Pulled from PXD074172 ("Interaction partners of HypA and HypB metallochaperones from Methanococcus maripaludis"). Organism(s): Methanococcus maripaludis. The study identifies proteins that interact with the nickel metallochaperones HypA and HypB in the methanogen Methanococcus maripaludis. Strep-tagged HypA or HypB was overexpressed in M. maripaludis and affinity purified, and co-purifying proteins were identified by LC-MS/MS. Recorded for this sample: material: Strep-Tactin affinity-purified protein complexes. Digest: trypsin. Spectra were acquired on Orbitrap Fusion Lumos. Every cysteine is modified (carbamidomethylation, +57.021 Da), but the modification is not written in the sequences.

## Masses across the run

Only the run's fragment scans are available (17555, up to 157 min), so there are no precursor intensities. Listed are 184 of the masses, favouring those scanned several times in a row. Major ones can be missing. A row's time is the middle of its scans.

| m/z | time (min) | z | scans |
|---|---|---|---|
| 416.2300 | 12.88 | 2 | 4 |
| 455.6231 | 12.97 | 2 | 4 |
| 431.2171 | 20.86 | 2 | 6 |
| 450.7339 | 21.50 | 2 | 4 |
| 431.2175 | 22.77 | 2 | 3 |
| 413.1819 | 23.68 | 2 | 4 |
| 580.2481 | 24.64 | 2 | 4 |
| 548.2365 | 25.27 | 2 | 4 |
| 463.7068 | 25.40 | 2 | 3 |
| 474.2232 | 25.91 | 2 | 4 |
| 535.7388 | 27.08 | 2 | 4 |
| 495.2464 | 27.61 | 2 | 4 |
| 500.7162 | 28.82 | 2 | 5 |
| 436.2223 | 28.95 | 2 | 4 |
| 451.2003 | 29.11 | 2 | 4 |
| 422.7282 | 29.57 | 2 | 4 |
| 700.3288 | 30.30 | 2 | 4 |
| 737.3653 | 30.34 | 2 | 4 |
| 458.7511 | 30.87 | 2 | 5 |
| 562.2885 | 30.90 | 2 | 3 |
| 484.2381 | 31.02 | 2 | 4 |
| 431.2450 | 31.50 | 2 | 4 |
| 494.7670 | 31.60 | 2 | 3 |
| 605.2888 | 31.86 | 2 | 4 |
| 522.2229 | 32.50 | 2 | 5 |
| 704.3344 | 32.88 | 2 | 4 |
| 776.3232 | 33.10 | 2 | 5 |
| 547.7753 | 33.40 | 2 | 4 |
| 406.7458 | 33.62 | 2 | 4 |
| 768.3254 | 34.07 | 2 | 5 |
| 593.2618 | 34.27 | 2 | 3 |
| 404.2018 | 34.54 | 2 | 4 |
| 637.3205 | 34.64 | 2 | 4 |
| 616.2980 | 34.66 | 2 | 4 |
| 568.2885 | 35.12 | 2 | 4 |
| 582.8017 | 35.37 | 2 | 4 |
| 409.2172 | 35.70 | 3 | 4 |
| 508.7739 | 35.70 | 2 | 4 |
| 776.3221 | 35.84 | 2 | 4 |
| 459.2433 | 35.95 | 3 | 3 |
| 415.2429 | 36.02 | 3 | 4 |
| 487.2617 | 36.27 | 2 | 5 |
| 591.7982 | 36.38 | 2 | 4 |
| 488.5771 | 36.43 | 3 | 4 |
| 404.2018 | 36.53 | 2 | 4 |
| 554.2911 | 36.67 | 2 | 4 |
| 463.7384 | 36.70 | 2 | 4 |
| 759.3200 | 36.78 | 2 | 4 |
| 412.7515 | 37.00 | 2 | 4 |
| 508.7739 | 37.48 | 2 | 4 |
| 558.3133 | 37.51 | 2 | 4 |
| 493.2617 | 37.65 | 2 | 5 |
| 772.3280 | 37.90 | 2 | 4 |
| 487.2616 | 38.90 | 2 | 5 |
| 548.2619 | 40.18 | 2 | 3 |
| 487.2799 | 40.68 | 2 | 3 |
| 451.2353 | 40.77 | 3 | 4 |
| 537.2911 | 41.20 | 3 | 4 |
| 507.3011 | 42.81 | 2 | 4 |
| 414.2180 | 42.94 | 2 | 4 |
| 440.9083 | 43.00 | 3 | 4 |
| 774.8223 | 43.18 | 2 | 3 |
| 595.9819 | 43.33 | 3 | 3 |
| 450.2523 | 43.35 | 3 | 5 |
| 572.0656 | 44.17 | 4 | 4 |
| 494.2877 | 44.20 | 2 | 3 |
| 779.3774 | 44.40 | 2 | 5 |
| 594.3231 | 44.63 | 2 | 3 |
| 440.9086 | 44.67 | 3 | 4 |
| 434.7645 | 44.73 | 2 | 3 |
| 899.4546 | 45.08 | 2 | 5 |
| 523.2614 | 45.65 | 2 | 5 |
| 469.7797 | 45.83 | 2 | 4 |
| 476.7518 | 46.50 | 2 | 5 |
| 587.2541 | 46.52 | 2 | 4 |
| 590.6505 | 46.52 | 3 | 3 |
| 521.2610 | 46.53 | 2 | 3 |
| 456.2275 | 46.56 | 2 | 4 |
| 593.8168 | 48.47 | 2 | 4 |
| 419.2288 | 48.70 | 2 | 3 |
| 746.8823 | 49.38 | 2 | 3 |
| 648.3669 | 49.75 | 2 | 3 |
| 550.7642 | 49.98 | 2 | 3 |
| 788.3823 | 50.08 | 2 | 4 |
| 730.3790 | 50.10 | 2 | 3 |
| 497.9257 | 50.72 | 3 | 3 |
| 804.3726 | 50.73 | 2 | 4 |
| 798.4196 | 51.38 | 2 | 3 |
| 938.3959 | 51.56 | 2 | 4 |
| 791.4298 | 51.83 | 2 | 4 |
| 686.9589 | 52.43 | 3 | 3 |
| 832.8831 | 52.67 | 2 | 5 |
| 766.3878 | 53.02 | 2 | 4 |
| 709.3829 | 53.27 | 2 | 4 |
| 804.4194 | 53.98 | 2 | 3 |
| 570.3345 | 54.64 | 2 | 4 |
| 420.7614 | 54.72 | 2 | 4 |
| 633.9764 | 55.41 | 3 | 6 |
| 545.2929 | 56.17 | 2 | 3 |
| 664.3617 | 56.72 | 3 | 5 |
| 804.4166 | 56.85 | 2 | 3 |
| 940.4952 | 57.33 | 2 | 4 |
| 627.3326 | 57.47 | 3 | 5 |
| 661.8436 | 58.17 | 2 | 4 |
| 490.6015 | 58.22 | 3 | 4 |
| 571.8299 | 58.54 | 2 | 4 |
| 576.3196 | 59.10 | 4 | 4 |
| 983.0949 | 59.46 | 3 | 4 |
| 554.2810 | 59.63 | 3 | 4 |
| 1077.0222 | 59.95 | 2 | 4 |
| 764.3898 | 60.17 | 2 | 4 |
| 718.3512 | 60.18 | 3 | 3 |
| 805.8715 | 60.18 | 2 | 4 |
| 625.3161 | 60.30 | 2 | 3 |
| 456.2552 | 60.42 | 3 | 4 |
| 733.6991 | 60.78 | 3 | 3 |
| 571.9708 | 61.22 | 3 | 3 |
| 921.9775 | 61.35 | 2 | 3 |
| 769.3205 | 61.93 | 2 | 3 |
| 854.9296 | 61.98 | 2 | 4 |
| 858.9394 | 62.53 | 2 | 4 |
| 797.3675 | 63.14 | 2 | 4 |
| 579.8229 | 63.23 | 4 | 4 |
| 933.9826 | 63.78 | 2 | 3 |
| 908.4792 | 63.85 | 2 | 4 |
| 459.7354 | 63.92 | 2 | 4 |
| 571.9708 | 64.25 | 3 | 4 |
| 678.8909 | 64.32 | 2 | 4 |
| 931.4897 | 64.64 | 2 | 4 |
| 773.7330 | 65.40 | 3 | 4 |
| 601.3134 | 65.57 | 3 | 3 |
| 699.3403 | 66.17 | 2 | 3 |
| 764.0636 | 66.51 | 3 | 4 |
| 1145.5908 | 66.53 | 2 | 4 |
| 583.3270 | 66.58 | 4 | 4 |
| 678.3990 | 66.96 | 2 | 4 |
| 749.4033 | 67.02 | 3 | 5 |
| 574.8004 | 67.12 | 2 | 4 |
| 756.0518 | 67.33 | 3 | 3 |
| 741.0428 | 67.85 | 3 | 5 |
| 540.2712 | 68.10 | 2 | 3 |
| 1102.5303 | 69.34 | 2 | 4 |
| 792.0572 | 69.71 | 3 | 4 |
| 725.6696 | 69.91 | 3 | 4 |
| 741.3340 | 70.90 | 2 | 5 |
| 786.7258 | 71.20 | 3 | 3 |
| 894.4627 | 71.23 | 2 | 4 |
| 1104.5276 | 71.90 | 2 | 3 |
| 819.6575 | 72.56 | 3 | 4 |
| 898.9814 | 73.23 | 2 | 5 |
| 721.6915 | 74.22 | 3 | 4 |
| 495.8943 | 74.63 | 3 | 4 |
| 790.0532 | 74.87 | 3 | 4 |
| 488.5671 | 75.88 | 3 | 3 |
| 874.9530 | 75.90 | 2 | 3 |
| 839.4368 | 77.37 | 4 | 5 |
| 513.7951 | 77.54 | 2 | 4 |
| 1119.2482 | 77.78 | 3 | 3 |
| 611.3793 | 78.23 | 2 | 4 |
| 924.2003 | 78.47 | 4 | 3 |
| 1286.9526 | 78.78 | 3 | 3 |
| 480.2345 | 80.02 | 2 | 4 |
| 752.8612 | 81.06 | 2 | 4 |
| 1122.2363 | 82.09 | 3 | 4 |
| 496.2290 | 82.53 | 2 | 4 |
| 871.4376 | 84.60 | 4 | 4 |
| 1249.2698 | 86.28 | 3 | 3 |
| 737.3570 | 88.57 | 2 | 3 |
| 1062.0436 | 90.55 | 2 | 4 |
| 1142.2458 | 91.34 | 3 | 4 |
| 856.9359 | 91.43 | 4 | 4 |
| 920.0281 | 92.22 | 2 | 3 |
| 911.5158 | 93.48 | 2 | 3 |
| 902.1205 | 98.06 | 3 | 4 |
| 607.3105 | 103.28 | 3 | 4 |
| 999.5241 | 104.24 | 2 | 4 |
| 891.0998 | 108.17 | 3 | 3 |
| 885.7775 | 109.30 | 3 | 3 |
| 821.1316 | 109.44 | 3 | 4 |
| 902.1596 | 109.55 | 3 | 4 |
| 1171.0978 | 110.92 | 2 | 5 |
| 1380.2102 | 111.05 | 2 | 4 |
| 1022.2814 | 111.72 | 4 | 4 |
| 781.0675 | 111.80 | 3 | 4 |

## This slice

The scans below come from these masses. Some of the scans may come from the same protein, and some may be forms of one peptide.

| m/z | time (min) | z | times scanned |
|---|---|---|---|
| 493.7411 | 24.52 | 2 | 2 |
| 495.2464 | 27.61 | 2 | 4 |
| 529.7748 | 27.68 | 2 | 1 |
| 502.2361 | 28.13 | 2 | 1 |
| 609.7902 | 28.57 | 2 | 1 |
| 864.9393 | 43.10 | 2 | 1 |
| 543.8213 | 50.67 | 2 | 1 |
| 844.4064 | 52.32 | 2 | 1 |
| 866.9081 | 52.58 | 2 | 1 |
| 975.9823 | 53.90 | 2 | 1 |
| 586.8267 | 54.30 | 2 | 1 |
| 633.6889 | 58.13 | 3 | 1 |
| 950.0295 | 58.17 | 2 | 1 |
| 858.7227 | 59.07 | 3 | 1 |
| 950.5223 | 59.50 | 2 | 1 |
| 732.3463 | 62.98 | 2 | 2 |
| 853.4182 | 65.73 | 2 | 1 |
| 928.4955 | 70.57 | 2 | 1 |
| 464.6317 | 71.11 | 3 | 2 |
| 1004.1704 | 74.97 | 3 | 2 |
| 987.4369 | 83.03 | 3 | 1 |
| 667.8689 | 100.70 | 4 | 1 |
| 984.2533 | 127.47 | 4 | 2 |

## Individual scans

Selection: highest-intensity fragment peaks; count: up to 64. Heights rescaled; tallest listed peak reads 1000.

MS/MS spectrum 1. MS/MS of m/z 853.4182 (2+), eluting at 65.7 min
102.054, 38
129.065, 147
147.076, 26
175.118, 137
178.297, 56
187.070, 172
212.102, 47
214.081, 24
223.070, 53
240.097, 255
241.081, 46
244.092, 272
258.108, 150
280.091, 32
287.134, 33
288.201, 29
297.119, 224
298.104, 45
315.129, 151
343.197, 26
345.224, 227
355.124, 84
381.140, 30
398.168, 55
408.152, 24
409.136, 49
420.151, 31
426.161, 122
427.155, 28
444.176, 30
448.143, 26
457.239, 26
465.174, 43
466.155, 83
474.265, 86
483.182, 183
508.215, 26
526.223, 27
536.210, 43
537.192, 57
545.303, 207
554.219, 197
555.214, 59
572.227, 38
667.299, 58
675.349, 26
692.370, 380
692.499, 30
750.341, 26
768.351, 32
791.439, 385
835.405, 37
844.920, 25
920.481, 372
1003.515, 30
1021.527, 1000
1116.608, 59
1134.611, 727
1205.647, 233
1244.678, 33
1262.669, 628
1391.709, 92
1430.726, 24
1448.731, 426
Peak annotations: y1 +R = 175.118; y2 +I = 288.201; y3 +G = 345.224; y4 +E = 474.265; y5 +A = 545.303; y6 +F = 692.370; y7 +V = 791.439; y8 +E = 920.481; y9 +T = 1021.527; y10 +L = 1134.611; y11 +A = 1205.647; y12 +G = 1262.669; y13 +E = 1391.709; y14 +G = 1448.731; b2 +EQ = 258.108; b3 +G = 315.129; b6 +EGA = 572.227; y4-NH3 = 457.239; y6-NH3 = 675.349; y9-H2O = 1003.515; y10-H2O = 1116.608; y14-H2O = 1430.726; b2-H2O = 240.097; b2-NH3 = 241.081; b3-H2O = 297.119; b3-NH3 = 298.104; b4-H2O = 426.161; b5-H2O = 483.182; b6-H2O = 554.219; b7-H2O = 667.299; b8-H2O = 768.351; a1 = 102.054; a3 = 287.134; int GA = 129.065; int GE = 187.070; int GEG = 244.092; int GALT = 343.197
Interpretation: EQGEGALTEVFAEGIR (firm, 99%)
Source protein: Phosphoenolpyruvate synthase (HNP85_000802, A0A7J9P402)

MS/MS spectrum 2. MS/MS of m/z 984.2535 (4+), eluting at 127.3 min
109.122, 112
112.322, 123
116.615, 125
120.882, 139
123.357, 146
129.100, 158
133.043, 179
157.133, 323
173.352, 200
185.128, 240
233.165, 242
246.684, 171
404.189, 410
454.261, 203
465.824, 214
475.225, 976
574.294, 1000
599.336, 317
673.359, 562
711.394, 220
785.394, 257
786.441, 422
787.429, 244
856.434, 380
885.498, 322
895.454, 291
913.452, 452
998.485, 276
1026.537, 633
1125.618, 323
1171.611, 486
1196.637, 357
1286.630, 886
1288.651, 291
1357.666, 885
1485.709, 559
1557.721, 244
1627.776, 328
Peak annotations: nothing assigned
Interpretation: unidentified

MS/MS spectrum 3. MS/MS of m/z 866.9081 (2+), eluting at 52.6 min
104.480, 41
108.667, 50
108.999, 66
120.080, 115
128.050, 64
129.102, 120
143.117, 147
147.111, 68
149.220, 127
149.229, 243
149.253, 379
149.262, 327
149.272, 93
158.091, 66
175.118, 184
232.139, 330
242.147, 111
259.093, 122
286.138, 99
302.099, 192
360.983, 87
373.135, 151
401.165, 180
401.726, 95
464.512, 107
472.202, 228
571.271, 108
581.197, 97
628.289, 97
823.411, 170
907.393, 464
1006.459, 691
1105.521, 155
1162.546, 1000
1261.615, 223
Peak annotations: y1 +R = 175.118; y2 +G = 232.139; y8 = 907.393; y9 +V = 1006.459; y10 +V = 1105.521; y11 +G = 1162.546; y12 +V = 1261.615; b3 +AVD = 286.138; b4 +D = 401.165; b5 +A = 472.202; b6 +V = 571.271; b7 +G = 628.289; y1-NH3 = 158.091; a2 = 143.117; int DDA = 302.099
Interpretation: AVDDAVGVVGCTIEDGR (firm, 99%)
Source protein: Thermosome subunit (H0S71_04300, A0A7J9S155)

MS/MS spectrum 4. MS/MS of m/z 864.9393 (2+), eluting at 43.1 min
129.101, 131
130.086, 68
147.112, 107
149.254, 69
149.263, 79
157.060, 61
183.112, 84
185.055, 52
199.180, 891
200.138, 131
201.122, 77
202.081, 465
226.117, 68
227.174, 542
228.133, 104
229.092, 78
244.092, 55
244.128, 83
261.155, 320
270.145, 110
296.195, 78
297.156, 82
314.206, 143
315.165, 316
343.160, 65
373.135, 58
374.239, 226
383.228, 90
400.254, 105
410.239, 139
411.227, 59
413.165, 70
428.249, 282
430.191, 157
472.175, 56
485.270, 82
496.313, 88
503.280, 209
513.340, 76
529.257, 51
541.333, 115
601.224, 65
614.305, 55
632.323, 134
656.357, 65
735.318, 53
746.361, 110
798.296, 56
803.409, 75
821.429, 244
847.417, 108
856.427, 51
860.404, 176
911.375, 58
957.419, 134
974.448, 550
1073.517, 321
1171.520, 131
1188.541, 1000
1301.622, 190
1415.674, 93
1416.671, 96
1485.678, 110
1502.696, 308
Peak annotations: y1 +K = 147.112; y2 +N = 261.155; y3 +L = 374.239; y4 +E = 503.280; y5 +E = 632.323; y6 +N = 746.361; y7 +N = 860.404; y8 +N = 974.448; y9 +V = 1073.517; y10 +D = 1188.541; y11 +I = 1301.622; y12 +N = 1415.674; y13 +S = 1502.696; b2 +IL = 227.174; b3 +S = 314.206; b4 +N = 428.249; b5 +I = 541.333; b6 +D = 656.357; y1-H2O = 129.101; y1-NH3 = 130.086; y2-NH3 = 244.128; y4-H2O = 485.270; y5-H2O = 614.305; y8-NH3 = 957.419; y10-NH3 = 1171.520; y13-NH3 = 1485.678; b3-H2O = 296.195; b4-H2O = 410.239; b4-NH3 = 411.227; a2 = 199.180; a4 = 400.254; a5 = 513.340; parent-NH3++ = 856.427; int LS-H2O = 183.112; int NI-CO = 200.138; int LS = 201.122; int SN = 202.081; int NI = 228.133; int NN = 229.092; int NE = 244.092; int LSN-H2O = 297.156; int LSN = 315.165; int NID = 343.160; int NEE = 373.135; int SNID = 430.191; int NNNE = 472.175; y12 iso1 = 1416.671
Interpretation: ILSNIDVNNNEELNK (firm, 99%)
Source protein: Phosphoenolpyruvate synthase (HNP85_000802, A0A7J9P402)

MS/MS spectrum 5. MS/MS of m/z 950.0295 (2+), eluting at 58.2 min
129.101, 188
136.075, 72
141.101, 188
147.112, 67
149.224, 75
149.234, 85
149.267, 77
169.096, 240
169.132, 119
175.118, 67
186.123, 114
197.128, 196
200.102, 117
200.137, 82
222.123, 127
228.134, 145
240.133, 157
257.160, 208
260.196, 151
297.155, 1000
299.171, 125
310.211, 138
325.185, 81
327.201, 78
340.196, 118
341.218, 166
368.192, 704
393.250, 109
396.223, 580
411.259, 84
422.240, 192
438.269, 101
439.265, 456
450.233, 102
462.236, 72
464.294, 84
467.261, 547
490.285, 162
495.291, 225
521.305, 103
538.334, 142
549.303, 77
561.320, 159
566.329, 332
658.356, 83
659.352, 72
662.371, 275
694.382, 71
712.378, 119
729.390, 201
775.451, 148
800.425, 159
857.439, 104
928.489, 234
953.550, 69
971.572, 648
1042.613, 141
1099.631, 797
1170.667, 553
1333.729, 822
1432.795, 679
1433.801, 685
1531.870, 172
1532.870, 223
Peak annotations: y1 +K = 147.112; y2 +I = 260.196; y4 +TE = 490.285; y5 +A = 561.320; y6 +T = 662.371; y7 +I = 775.451; y9 +PV = 971.572; y10 +A = 1042.613; y11 +G = 1099.631; y12 +A = 1170.667; y13 +Y = 1333.729; y14 +V = 1432.795; y15 +V = 1531.870; b2 +AP = 169.096; b3 +A = 240.133; b4 +Q = 368.192; b5 +V = 467.261; b6 +V = 566.329; b7 +Y = 729.390; b8 +A = 800.425; b9 +G = 857.439; b10 +A = 928.489; y1-H2O = 129.101; y13-H2O++ = 658.356; b3-H2O = 222.123; b5-NH3 = 450.233; b6-NH3 = 549.303; a2 = 141.101; a4 = 340.196; a5 = 439.265; a6 = 538.334; int PV-CO = 169.132; int PV = 197.128; int AQ = 200.102; int QV-CO = 200.137; int QV = 228.134; int PAQ = 297.155; int AQV = 299.171; int PVI = 310.211; int GAPV = 325.185; int QVV = 327.201; int PAQV = 396.223; int PVIT = 411.259; int PAQVV = 495.291; Imm-Y = 136.075; y14 iso1 = 1433.801; y15 iso1 = 1532.870
Interpretation: APAQVVYAGAPVITATEIK (firm, 99%)
Source protein: Phosphoenolpyruvate synthase (HNP85_000802, A0A7J9P402)

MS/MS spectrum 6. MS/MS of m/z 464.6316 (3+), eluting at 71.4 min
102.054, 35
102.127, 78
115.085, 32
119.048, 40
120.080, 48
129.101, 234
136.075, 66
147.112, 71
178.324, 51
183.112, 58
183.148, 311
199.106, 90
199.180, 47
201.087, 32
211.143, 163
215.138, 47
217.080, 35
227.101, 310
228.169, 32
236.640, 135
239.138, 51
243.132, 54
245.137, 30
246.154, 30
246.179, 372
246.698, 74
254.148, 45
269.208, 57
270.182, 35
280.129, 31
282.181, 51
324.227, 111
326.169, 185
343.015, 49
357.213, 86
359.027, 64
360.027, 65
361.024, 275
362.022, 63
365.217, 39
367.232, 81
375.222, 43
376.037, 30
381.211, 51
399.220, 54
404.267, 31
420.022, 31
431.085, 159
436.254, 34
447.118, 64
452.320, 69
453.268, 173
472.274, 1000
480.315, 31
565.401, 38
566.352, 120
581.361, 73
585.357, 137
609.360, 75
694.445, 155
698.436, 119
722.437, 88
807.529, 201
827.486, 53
Peak annotations: y1 +K = 147.112; y2 +V = 246.179; y3 +E = 375.222; y4 +P = 472.274; y4++ = 236.640; y5 +I = 585.357; y6 +L = 698.436; y7 +E = 827.486; b4 = 452.320; b5 +L = 565.401; b6 +E = 694.445; b7 +L = 807.529; b7++ = 404.267; y1-H2O = 129.101; y2-H2O = 228.169; y3-H2O = 357.213; int PIL = 324.227; int PEV = 326.169; int PILE = 453.268; int PILEL = 566.352; Imm-E = 102.054
Interpretation: IKPILELIPEVK (firm, 99%)
Source protein: Protein translocase subunit SecY (secY, A0A2L1CBQ6)

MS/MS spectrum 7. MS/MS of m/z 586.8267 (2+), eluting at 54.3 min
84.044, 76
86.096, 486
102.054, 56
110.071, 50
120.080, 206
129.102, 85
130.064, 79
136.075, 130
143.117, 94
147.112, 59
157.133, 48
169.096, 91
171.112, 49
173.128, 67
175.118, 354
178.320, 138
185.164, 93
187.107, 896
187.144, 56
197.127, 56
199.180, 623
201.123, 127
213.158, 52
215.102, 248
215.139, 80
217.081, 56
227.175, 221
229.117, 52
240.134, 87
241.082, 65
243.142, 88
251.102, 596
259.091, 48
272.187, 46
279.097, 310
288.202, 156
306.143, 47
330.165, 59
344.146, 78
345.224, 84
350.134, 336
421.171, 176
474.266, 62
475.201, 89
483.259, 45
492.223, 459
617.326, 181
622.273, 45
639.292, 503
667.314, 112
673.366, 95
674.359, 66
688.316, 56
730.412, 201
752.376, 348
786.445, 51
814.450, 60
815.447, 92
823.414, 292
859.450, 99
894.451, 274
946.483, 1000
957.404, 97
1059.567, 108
Peak annotations: y1 +R = 175.118; y3 +IG = 345.224; y4 +E = 474.266; y5 +E(me) = 617.326; y6 +I = 730.412; y7 +E = 859.450; y8 +S = 946.483; y9 +I = 1059.567; b2 +II = 227.175; a2 = 199.180; int ISE = 330.165; Imm-E-H2O = 84.044; Imm-L/I = 86.096; Imm-E = 102.054
Interpretation: IISEIE(me)EIGR (good, 85%)
Source protein: Phosphoenolpyruvate synthase (HNP85_000802, A0A7J9P402)

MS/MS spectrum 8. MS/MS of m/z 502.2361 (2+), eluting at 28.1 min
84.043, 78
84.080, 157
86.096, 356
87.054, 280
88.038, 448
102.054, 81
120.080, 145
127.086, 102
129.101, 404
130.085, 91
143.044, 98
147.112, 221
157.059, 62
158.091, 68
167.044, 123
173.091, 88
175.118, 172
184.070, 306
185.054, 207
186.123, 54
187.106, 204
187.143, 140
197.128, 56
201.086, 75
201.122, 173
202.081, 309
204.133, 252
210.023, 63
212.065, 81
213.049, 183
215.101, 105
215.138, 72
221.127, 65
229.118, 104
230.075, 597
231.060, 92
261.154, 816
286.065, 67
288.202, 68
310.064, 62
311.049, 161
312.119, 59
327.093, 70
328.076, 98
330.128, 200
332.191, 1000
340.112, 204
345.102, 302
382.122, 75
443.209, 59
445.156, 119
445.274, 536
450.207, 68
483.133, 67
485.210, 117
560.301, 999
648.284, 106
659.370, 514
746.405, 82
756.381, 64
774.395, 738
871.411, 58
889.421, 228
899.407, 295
Peak annotations: y1 +K = 147.112; y2 +G = 204.133; y3 +G = 261.154; y4 +A = 332.191; y5 +I = 445.274; y6 +D = 560.301; y7 +V = 659.370; y8 +D = 774.395; y9 +D = 889.421; b2 +ND = 230.075; b3 +D = 345.102; y1-H2O = 129.101; y1-NH3 = 130.085; y2-H2O = 186.123; y2-NH3 = 187.106; y8-H2O = 756.381; y9-H2O = 871.411; b2-H2O = 212.065; b2-NH3 = 213.049; b3-H2O = 327.093; b3-NH3 = 328.076; a1 = 87.054; a2 = 202.081; int DI-CO = 201.122; int DV = 215.101; int DI = 229.118; int DD = 231.060; int DDV = 330.128; int DVDI = 443.209; int DDVD = 445.156; Imm-K-NH3 = 84.080; Imm-L/I = 86.096; Imm-D = 88.038
Interpretation: NDDVDIAGGK (firm, 99%)
Source protein: Phosphoenolpyruvate synthase (HNP85_000802, A0A7J9P402)

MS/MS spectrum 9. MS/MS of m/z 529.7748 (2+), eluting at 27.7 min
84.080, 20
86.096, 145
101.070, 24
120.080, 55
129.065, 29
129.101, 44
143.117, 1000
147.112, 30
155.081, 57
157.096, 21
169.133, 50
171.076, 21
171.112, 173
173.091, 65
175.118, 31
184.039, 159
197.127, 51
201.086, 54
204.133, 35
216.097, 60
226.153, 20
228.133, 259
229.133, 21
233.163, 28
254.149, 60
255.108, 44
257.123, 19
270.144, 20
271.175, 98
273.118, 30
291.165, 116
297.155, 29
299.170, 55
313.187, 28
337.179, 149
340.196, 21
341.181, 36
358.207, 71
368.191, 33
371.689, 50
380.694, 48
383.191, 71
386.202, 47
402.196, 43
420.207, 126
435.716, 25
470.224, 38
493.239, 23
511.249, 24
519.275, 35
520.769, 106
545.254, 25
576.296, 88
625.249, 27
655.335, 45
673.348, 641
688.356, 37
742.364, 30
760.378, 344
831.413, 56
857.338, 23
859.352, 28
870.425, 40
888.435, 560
Peak annotations: y1 +K = 147.112; y2 +G = 204.133; y3 +S = 291.165; y4 +E = 420.207; y5 +V = 519.275; y6 +G = 576.296; y7 +P = 673.348; y7++ = 337.179; y8 +S = 760.378; y8++ = 380.694; y9 +A = 831.413; y10 +G = 888.435; b2 +GI = 171.112; b3 +G = 228.133; b4 +A = 299.170; b5 +S = 386.202; y1-H2O = 129.101; y4-H2O = 402.196; y7-H2O = 655.335; y8-H2O = 742.364; y8-H2O++ = 371.689; y10-H2O = 870.425; y10-H2O++ = 435.716; b5-H2O = 368.191; a2 = 143.117; a4 = 271.175; a5 = 358.207; parent-H2O++ = 520.769; int GA-CO = 101.070; int GA = 129.065; int PG = 155.081; int GV = 157.096; int GAS = 216.097; int PGV = 254.149; int SPGV = 341.181; int PGVE = 383.191; int PGVES = 470.224; Imm-K-NH3 = 84.080; Imm-L/I = 86.096
Interpretation: GIGASPGVESGK (firm, 99%)
Source protein: Phosphoenolpyruvate synthase (HNP85_000802, A0A7J9P402)

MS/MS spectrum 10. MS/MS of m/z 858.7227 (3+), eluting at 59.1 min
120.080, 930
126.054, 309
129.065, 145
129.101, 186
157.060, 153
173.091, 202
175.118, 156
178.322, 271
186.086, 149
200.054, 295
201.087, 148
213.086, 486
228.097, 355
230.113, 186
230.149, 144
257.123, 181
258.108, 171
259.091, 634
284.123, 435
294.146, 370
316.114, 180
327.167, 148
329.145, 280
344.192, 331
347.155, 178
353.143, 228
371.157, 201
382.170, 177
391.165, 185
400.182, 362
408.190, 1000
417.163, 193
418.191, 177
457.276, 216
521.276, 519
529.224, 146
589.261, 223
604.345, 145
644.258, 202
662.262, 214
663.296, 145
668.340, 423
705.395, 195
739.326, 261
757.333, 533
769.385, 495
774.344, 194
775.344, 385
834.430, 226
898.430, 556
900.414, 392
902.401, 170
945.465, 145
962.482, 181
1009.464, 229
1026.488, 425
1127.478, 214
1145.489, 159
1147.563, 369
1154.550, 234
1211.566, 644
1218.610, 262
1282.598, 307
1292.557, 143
Peak annotations: y2 +M(ox)K = 294.146; y3 +N = 408.190; y4 +L = 521.276; y5 +F = 668.340; y6 +T = 769.385; y7 +E = 898.430; y8 +Q = 1026.488; y9 +Q = 1154.550; y10 +G = 1211.566; y11 +A = 1282.598; y16++ = 900.414; b4 = 347.155; b5 +A = 418.191; b7 +ED = 662.262; b8 +L = 775.344; b12 = 1145.489; b13 +F = 1292.557; y1-H2O = 129.101; y2-CH4SO = 230.149; y3-CH4SO = 344.192; y3-NH3 = 391.165; y4-CH4SO = 457.276; y5-CH4SO = 604.345; y6-CH4SO = 705.395; y7-CH4SO = 834.430; y8-NH3 = 1009.464; y10-CH4SO = 1147.563; y11-CH4SO = 1218.610; b2-H2O = 157.060; b3-H2O = 228.097; b4-H2O = 329.145; b5-H2O = 400.182; b6-H2O = 529.224; b8-H2O = 757.333; b12-H2O = 1127.478; int AG = 129.065; int AT = 173.091; int GQ = 186.086; int AE = 201.087; int PD = 213.086; int QE-CO = 230.113; int QQ = 257.123; int QE = 258.108; int PDA = 284.123; int AED = 316.114; int PDAS = 371.157; int PDASFA = 589.261; Imm-F = 120.080
Interpretation: SSATAEDLPDASFAGQQETFLNM(ox)K (firm, 99%)
Source protein: Phosphoenolpyruvate synthase (HNP85_000802, A0A7J9P402)

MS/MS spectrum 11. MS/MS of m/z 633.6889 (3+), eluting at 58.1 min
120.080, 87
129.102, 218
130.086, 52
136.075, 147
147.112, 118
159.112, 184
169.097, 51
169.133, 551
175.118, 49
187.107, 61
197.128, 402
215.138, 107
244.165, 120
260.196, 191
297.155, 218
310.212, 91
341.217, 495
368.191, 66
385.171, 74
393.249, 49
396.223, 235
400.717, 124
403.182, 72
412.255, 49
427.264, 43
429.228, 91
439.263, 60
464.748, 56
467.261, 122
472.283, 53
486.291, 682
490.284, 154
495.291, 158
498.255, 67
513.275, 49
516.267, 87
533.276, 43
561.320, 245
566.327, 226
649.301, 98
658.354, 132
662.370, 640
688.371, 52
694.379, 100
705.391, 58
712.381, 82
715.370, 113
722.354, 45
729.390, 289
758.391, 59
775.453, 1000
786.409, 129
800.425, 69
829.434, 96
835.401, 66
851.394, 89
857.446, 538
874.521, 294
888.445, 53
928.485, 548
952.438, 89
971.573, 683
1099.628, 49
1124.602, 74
The same neutral mass as scan 5, at another charge and at about the same time. The peaks in common include scan 5's y1, y2, y4, y5, y6, y7, y9 and y11.
Peak annotations: y1 +K = 147.112; y2 +I = 260.196; y4 +TE = 490.284; y5 +A = 561.320; y6 +T = 662.370; y7 +I = 775.453; y8 +V = 874.521; y9 +P = 971.573; y9++ = 486.291; y11 +GA = 1099.628; b2 +AP = 169.097; b4 +AQ = 368.191; b5 +V = 467.261; b6 +V = 566.327; b7 +Y = 729.390; b8 +A = 800.425; b9 +G = 857.446; b10 +A = 928.485; b12 +PV = 1124.602; y1-H2O = 129.102; y1-NH3 = 130.086; a5 = 439.263; int PV-CO = 169.133; int PV = 197.128; int IT = 215.138; int PAQ = 297.155; int PVI = 310.212; int PAQV = 396.223; int TATE = 403.182; int PAQVV = 495.291; int PAQVVY = 658.354; Imm-Y = 136.075
Interpretation: APAQVVYAGAPVITATEIK (firm, 98%)
Source protein: Phosphoenolpyruvate synthase (HNP85_000802, A0A7J9P402)
Further peaks fit a co-eluting peptide: SVKPFEM(ox)LTEM(ox)YAPPK/3 at m/z 633.98, with b2 = 187.107; y2 = 244.165; y3 = 341.217; b4 = 412.255; y6 = 722.354; b7 = 835.401; y7 = 851.394; y8 = 952.438

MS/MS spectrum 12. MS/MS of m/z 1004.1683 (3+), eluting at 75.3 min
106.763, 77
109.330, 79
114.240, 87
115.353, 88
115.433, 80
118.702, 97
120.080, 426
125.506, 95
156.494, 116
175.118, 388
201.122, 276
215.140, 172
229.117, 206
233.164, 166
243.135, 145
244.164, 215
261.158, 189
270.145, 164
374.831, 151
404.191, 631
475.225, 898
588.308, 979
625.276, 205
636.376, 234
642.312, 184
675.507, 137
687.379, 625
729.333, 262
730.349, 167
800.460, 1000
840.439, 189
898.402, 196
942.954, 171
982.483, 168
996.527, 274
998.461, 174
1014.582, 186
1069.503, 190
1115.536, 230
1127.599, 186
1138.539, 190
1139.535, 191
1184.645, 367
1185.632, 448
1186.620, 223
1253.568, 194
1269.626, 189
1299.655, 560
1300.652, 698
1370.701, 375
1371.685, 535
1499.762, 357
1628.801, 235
Peak annotations: nothing assigned
Interpretation: unidentified

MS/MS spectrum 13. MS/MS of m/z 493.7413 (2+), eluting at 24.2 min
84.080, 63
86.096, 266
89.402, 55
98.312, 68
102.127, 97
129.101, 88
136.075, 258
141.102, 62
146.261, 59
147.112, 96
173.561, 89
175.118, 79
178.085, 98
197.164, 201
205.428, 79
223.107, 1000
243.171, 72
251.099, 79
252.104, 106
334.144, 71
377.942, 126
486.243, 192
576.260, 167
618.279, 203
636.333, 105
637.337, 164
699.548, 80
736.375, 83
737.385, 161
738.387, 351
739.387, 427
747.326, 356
Peak annotations: nothing assigned
Interpretation: no confident match

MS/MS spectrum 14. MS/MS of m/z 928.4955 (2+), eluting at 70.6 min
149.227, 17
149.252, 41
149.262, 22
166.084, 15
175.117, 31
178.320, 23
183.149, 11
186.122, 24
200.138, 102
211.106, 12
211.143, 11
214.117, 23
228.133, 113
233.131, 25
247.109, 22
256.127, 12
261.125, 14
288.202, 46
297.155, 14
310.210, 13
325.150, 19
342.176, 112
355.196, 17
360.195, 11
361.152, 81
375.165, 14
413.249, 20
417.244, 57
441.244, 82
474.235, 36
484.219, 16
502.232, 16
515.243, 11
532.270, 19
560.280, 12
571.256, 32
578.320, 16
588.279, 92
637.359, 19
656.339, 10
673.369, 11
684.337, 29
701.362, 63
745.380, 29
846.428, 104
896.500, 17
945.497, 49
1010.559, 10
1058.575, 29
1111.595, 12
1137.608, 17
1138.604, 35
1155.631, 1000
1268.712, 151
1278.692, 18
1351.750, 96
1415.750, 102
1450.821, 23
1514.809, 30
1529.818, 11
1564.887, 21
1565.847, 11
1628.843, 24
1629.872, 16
Peak annotations: y1 +R = 175.117; y2 +I = 288.202; y3 +E = 417.244; y4 +D = 532.270; y6 +NV = 745.380; y7 +T = 846.428; y8 +V = 945.497; y9 +L = 1058.575; y10 +P = 1155.631; y10++ = 578.320; y11 +I = 1268.712; y12 +M(ox) = 1415.750; y13 +V = 1514.809; b2 +NI = 228.133; b3 +N = 342.176; b4 +V = 441.244; b5 +M(ox) = 588.279; b6 +I = 701.362; b9 +PLV = 1010.559; y4-NH3 = 515.243; y10-NH3 = 1138.604; y12-CH4SO = 1351.750; y13-CH4SO = 1450.821; b2-NH3 = 211.106; b3-NH3 = 325.150; b5-NH3 = 571.256; b6-CH4SO = 637.359; b6-NH3 = 684.337; a2 = 200.138; a4 = 413.249; a5 = 560.280; a6 = 673.369; parent-CH4SO++ = 896.500; int IP-CO = 183.149; int NV-CO = 186.122; int IP = 211.143; int NV = 214.117; int M(ox)I-CO = 233.131; int VM(ox) = 247.109; int M(ox)I = 261.125; int PLV = 310.210; int VM(ox)I = 360.195; int NVM(ox) = 361.152; int INVM(ox) = 474.235
Interpretation: NINVM(ox)IPLVTNVDEIR (firm, 99%)
Source protein: Phosphoenolpyruvate synthase (HNP85_000802, A0A7J9P402)

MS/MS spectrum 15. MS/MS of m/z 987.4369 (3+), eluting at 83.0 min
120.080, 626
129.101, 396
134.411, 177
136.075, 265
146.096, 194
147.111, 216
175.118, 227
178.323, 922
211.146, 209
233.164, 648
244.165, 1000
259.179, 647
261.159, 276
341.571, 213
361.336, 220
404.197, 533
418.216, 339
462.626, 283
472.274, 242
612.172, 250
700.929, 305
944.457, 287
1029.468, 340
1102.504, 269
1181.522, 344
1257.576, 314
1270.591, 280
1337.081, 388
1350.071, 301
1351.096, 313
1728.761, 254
Peak annotations: nothing assigned
Interpretation: unassigned

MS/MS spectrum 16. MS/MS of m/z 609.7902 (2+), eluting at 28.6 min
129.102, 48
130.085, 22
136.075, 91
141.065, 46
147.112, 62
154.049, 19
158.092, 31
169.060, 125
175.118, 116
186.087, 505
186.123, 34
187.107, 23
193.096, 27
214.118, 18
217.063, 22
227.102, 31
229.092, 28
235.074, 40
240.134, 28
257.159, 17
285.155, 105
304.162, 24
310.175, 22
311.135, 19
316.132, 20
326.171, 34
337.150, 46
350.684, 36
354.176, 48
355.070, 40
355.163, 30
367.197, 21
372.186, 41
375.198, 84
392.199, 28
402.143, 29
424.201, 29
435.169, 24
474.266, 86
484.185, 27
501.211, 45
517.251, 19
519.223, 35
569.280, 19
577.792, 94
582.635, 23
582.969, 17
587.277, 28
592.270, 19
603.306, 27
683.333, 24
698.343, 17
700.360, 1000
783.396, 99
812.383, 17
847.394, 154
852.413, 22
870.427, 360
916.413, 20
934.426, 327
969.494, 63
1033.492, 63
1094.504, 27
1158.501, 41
Peak annotations: y1 +R = 175.118; y2 +E = 304.162; y3 +A = 375.198; y4 +V = 474.266; y5 +E = 603.306; y6 +P = 700.360; y6++ = 350.684; y7 +M(ox) = 847.394; y7++ = 424.201; y8 +S = 934.426; y9 +V = 1033.492; y9++ = 517.251; b2 +AN = 186.087; b3 +V = 285.155; b4 +S = 372.186; b5 +M(ox) = 519.223; y6-NH3 = 683.333; y7-CH4SO = 783.396; y7-CH4SO++ = 392.199; y8-CH4SO = 870.427; y8-H2O = 916.413; y9-CH4SO = 969.494; b2-NH3 = 169.060; b4-H2O = 354.176; b4-NH3 = 355.163; b5-H2O = 501.211; a2 = 158.092; a3 = 257.159; parent-CH4SO++ = 577.792; int NV-CO = 186.123; int VS = 187.107; int NV = 214.118; int SM(ox)-H2O = 217.063; int PE = 227.102; int SM(ox) = 235.074; int PEV = 326.171
Interpretation: ANVSM(ox)PEVAER (firm, 99%)
Source protein: Phosphoenolpyruvate synthase (HNP85_000802, A0A7J9P402)

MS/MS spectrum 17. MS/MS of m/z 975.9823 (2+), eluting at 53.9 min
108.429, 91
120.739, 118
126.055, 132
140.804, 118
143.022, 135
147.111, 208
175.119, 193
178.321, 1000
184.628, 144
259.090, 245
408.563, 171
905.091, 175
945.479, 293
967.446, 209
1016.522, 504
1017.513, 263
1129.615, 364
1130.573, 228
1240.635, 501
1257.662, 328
Peak annotations: y1 +K = 147.111; y9 = 945.479; y10 +A = 1016.522; y11 +L = 1129.615; y12 +Q = 1257.662; y12-NH3 = 1240.635
Interpretation: YSETNVQLAGVDEADIVK (good, 90%)
Source protein: Proteinase inhibitor I42 chagasin domain-containing protein (MMP0638, Q6LZI9)

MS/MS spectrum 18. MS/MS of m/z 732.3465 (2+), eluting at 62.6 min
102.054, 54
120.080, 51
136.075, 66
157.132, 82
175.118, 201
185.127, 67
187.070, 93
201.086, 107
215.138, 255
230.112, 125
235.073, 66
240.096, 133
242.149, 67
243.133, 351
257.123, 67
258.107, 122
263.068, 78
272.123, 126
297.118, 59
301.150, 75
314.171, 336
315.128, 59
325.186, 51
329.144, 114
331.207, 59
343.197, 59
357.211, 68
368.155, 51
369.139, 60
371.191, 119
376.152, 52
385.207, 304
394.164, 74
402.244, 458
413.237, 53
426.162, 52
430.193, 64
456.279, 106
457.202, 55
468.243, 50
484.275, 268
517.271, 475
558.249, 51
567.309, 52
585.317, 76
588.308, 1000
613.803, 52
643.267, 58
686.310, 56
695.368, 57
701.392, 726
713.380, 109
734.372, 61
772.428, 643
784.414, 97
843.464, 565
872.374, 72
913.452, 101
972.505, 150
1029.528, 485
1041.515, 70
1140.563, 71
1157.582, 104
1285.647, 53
Peak annotations: nothing assigned
Interpretation: unknown

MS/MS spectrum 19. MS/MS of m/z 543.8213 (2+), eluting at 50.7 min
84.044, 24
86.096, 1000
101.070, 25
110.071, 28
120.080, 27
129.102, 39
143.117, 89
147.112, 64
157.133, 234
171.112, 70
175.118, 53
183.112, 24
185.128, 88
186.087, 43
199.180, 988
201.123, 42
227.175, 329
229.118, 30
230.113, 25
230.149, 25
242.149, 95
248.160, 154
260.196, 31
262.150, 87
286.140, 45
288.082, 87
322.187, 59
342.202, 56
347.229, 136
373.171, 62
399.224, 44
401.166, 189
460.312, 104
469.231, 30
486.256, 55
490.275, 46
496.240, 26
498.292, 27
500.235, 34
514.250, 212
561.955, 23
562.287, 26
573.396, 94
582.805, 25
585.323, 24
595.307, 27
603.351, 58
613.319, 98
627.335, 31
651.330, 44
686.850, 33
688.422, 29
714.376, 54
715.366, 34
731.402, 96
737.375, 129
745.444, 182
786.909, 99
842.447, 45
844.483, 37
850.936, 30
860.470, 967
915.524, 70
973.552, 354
Peak annotations: y1 +K = 147.112; y2 +T = 248.160; y3 +V = 347.229; y4 +L = 460.312; y5 +I = 573.396; y6 +D = 688.422; y7 +G = 745.444; y8 +D = 860.470; y9 +L = 973.552; b2 +IL = 227.175; b3 +D = 342.202; b4 +G = 399.224; b5 +D = 514.250; b6 +I = 627.335; y1-H2O = 129.102; y2-H2O = 230.149; b5-H2O = 496.240; a2 = 199.180; a5 = 486.256; int VT-H2O = 183.112; int VT = 201.123; int LD = 229.118; int LDG = 286.140; int DGD = 288.082; int LDGD = 401.166; Imm-L/I = 86.096
Interpretation: ILDGDILVTK (firm, 99%)
Source protein: Phosphoenolpyruvate synthase (HNP85_000802, A0A7J9P402)

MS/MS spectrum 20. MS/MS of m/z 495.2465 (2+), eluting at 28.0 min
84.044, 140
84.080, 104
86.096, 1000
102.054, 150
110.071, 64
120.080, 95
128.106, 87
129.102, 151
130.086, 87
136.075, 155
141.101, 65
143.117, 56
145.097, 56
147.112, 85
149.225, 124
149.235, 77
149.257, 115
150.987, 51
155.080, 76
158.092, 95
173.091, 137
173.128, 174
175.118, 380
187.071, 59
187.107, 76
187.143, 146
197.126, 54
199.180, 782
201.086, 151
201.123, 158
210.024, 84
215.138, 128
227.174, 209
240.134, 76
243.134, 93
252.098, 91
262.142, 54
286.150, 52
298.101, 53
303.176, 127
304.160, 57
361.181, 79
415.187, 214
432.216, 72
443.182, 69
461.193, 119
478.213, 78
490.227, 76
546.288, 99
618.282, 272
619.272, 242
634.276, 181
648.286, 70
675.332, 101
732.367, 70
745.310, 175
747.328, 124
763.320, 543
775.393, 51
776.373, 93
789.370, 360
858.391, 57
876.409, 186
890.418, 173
Peak annotations: y1 +R = 175.118; y2 +E = 304.160; y3 +G = 361.181; y4 +E = 490.227; y5 +E = 619.272; y7 +GL = 789.370; y8 +T = 890.418; b2 +VT = 201.123; y1-NH3 = 158.092; y2-H2O = 286.150; b3-H2O = 240.134; a2 = 173.128; Imm-E-H2O = 84.044; Imm-L/I = 86.096; Imm-E = 102.054
Interpretation: VTGLEEGER (firm, 99%)
Source protein: Proteinase inhibitor I42 chagasin domain-containing protein (MMP0638, Q6LZI9)

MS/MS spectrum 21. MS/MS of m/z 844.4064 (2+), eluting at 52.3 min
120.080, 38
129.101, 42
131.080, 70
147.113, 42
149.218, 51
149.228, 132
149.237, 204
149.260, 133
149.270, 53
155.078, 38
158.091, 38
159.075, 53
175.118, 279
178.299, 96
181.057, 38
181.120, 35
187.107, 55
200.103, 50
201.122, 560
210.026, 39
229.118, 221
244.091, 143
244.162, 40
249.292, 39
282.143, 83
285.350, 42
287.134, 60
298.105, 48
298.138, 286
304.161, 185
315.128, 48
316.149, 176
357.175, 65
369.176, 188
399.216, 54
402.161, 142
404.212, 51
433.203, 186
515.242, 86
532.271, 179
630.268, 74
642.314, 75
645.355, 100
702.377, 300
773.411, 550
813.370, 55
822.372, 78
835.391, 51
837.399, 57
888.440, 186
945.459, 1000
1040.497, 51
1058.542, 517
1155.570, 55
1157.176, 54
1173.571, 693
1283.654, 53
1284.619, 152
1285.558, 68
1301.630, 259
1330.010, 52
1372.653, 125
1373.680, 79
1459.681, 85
Peak annotations: y1 +R = 175.118; y2 +E = 304.161; y3 +E = 433.203; y4 +V = 532.271; y5 +L = 645.355; y6 +G = 702.377; y7 +A = 773.411; y8 +D = 888.440; y9 +G = 945.459; y10 +L = 1058.542; y11 +D = 1173.571; y12 +Q = 1301.630; b2 +DL = 229.118; b3 +S = 316.149; b5 +AQ = 515.242; b6 +D = 630.268; y1-NH3 = 158.091; y2-NH3 = 287.134; y11-H2O = 1155.570; y12-H2O++ = 642.314; b3-H2O = 298.138; b4-H2O = 369.176; a2 = 201.122; int SA-CO = 131.080; int SA = 159.075; int AQ = 200.103; int QD = 244.091; int AQD = 315.128; int QDL = 357.175; int SAQD = 402.161
Interpretation: DLSAQDLGDAGLVEER (firm, 99%)
Source protein: a variant or close relative of Thermosome subunit (H0S71_04300, A0A7J9S155)

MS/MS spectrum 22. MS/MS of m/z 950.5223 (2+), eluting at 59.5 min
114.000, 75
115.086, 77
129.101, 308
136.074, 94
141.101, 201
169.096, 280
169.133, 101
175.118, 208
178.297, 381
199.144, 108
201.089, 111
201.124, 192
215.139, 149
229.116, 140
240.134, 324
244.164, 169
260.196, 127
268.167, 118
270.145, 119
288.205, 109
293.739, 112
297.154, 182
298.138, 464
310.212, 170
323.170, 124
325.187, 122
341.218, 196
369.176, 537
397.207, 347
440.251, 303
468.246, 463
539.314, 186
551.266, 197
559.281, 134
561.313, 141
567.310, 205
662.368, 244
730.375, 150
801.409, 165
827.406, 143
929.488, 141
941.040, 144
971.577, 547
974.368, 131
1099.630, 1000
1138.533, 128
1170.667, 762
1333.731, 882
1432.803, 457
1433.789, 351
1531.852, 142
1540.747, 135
Against scan 11, the neutral mass is about 0.99 Da heavier. Shared peaks include scan 11's b2, y2, y6, y9 and y11. Shifted by that mass: that scan's b4 to 369.176, b5 to 468.246, b6 to 567.310, b7 to 730.375, b8 to 801.409.
Peak annotations: y2 +IK = 260.196; y6 = 662.368; y9 +PVI = 971.577; y11 +GA = 1099.630; y12 +A = 1170.667; y13 +Y = 1333.731; y14 +V = 1432.803; y15 +V = 1531.852; b2 +AP = 169.096; b3 +A = 240.134; b4 +Q(deam) = 369.176; b5 +V = 468.246; b6 +V = 567.310; b7 +Y = 730.375; b8 +A = 801.409; y1-H2O = 129.101; a2 = 141.101; a5 = 440.251; a6 = 539.314; int VV = 199.144; int Q(deam)V-CO = 201.124; int IT = 215.139; int Q(deam)V = 229.116; int APV = 268.167; int AGAP = 297.154; int PAQ(deam) = 298.138; int PVI = 310.212; int GAPV = 325.187; int PAQ(deam)V = 397.207; Imm-Y = 136.074
Interpretation: APAQ(deam)VVYAGAPVITATEIK (firm, 99%)
Source protein: Phosphoenolpyruvate synthase (HNP85_000802, A0A7J9P402)

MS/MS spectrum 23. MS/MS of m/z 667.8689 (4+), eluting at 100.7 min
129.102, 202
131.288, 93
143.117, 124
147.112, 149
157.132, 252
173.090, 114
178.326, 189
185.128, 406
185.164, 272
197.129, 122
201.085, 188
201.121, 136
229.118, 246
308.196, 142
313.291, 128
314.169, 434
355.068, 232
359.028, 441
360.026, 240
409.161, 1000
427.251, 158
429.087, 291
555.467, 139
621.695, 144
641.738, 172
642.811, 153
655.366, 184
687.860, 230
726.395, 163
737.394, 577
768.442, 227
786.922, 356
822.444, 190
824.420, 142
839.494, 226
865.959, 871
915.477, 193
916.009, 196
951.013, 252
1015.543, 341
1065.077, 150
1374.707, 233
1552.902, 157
Peak annotations: y1 +K = 147.112; y12 = 1374.707; y12++ = 687.860; y13++ +V = 737.394; y14++ +V = 786.922; y15++ +A = 822.444; y16++ +S = 865.959; y18++ +AV = 951.013; y19++ +E = 1015.543; y20++ +V = 1065.077; b2 +LA = 185.128; b3 +E = 314.169; b4 +I = 427.251; b7 +IVE = 768.442; b8 +A = 839.494; y1-H2O = 129.102; a2 = 157.132; int AE-CO = 173.090; int AE = 201.085; int VE-CO = 201.121; int VE = 229.118
Interpretation: LAEIIVEAVSAVVDDEGKVDKDLIK (firm, 99%)
Source protein: Thermosome subunit (H0S71_04300, A0A7J9S155)

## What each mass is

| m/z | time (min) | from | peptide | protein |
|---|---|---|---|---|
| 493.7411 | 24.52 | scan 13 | unknown | - |
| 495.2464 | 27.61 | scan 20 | VTGLEEGER | Proteinase inhibitor I42 chagasin domain-containing protein (Q6LZI9) |
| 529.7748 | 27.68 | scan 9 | GIGASPGVESGK | Phosphoenolpyruvate synthase (A0A7J9P402) |
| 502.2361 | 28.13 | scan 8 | NDDVDIAGGK | Phosphoenolpyruvate synthase (A0A7J9P402) |
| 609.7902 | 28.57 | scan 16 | ANVSM(ox)PEVAER | Phosphoenolpyruvate synthase (A0A7J9P402) |
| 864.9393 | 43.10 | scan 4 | ILSNIDVNNNEELNK | Phosphoenolpyruvate synthase (A0A7J9P402) |
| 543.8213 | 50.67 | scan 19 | ILDGDILVTK | Phosphoenolpyruvate synthase (A0A7J9P402) |
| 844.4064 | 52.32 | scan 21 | DLSAQDLGDAGLVEER | a variant or close relative of Thermosome subunit (A0A7J9S155) |
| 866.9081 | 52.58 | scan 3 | AVDDAVGVVGCTIEDGR | Thermosome subunit (A0A7J9S155) |
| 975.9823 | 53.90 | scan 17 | YSETNVQLAGVDEADIVK | Proteinase inhibitor I42 chagasin domain-containing protein (Q6LZI9) |
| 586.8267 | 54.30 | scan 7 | IISEIE(me)EIGR | Phosphoenolpyruvate synthase (A0A7J9P402) |
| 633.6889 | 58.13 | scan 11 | APAQVVYAGAPVITATEIK | Phosphoenolpyruvate synthase (A0A7J9P402) |
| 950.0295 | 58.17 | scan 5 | APAQVVYAGAPVITATEIK | Phosphoenolpyruvate synthase (A0A7J9P402) |
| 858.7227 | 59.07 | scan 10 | SSATAEDLPDASFAGQQETFLNM(ox)K | Phosphoenolpyruvate synthase (A0A7J9P402) |
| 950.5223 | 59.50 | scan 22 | APAQ(deam)VVYAGAPVITATEIK | Phosphoenolpyruvate synthase (A0A7J9P402) |
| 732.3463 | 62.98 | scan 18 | unknown | - |
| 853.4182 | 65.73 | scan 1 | EQGEGALTEVFAEGIR | Phosphoenolpyruvate synthase (A0A7J9P402) |
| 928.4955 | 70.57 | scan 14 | NINVM(ox)IPLVTNVDEIR | Phosphoenolpyruvate synthase (A0A7J9P402) |
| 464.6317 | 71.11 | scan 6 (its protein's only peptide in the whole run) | IKPILELIPEVK | secY (rests on one peptide) |
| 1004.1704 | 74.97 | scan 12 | unknown | - |
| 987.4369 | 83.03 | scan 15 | unknown | - |
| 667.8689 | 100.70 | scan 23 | LAEIIVEAVSAVVDDEGKVDKDLIK | Thermosome subunit (A0A7J9S155) |
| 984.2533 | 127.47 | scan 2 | unknown | - |

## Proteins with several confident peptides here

- Scans 1, 4, 5, 7, 8, 9, 10, 11, 14, 16, 19 and 22: 10 peptides of Phosphoenolpyruvate synthase (HNP85_000802, A0A7J9P402). These scans cover residues 12-21, 62-76, 120-143, 340-351, 354-373, 449-478, 509-524 and 596-611 of its 758 residues.
- Scans 3, 21 and 23: 3 peptides of Thermosome subunit (H0S71_04300, A0A7J9S155) or of its close relatives.
- Scans 17 and 20: 2 peptides of Proteinase inhibitor I42 chagasin domain-containing protein (MMP0638, Q6LZI9). These scans cover residues 92-109 and 439-447 of its 745 residues.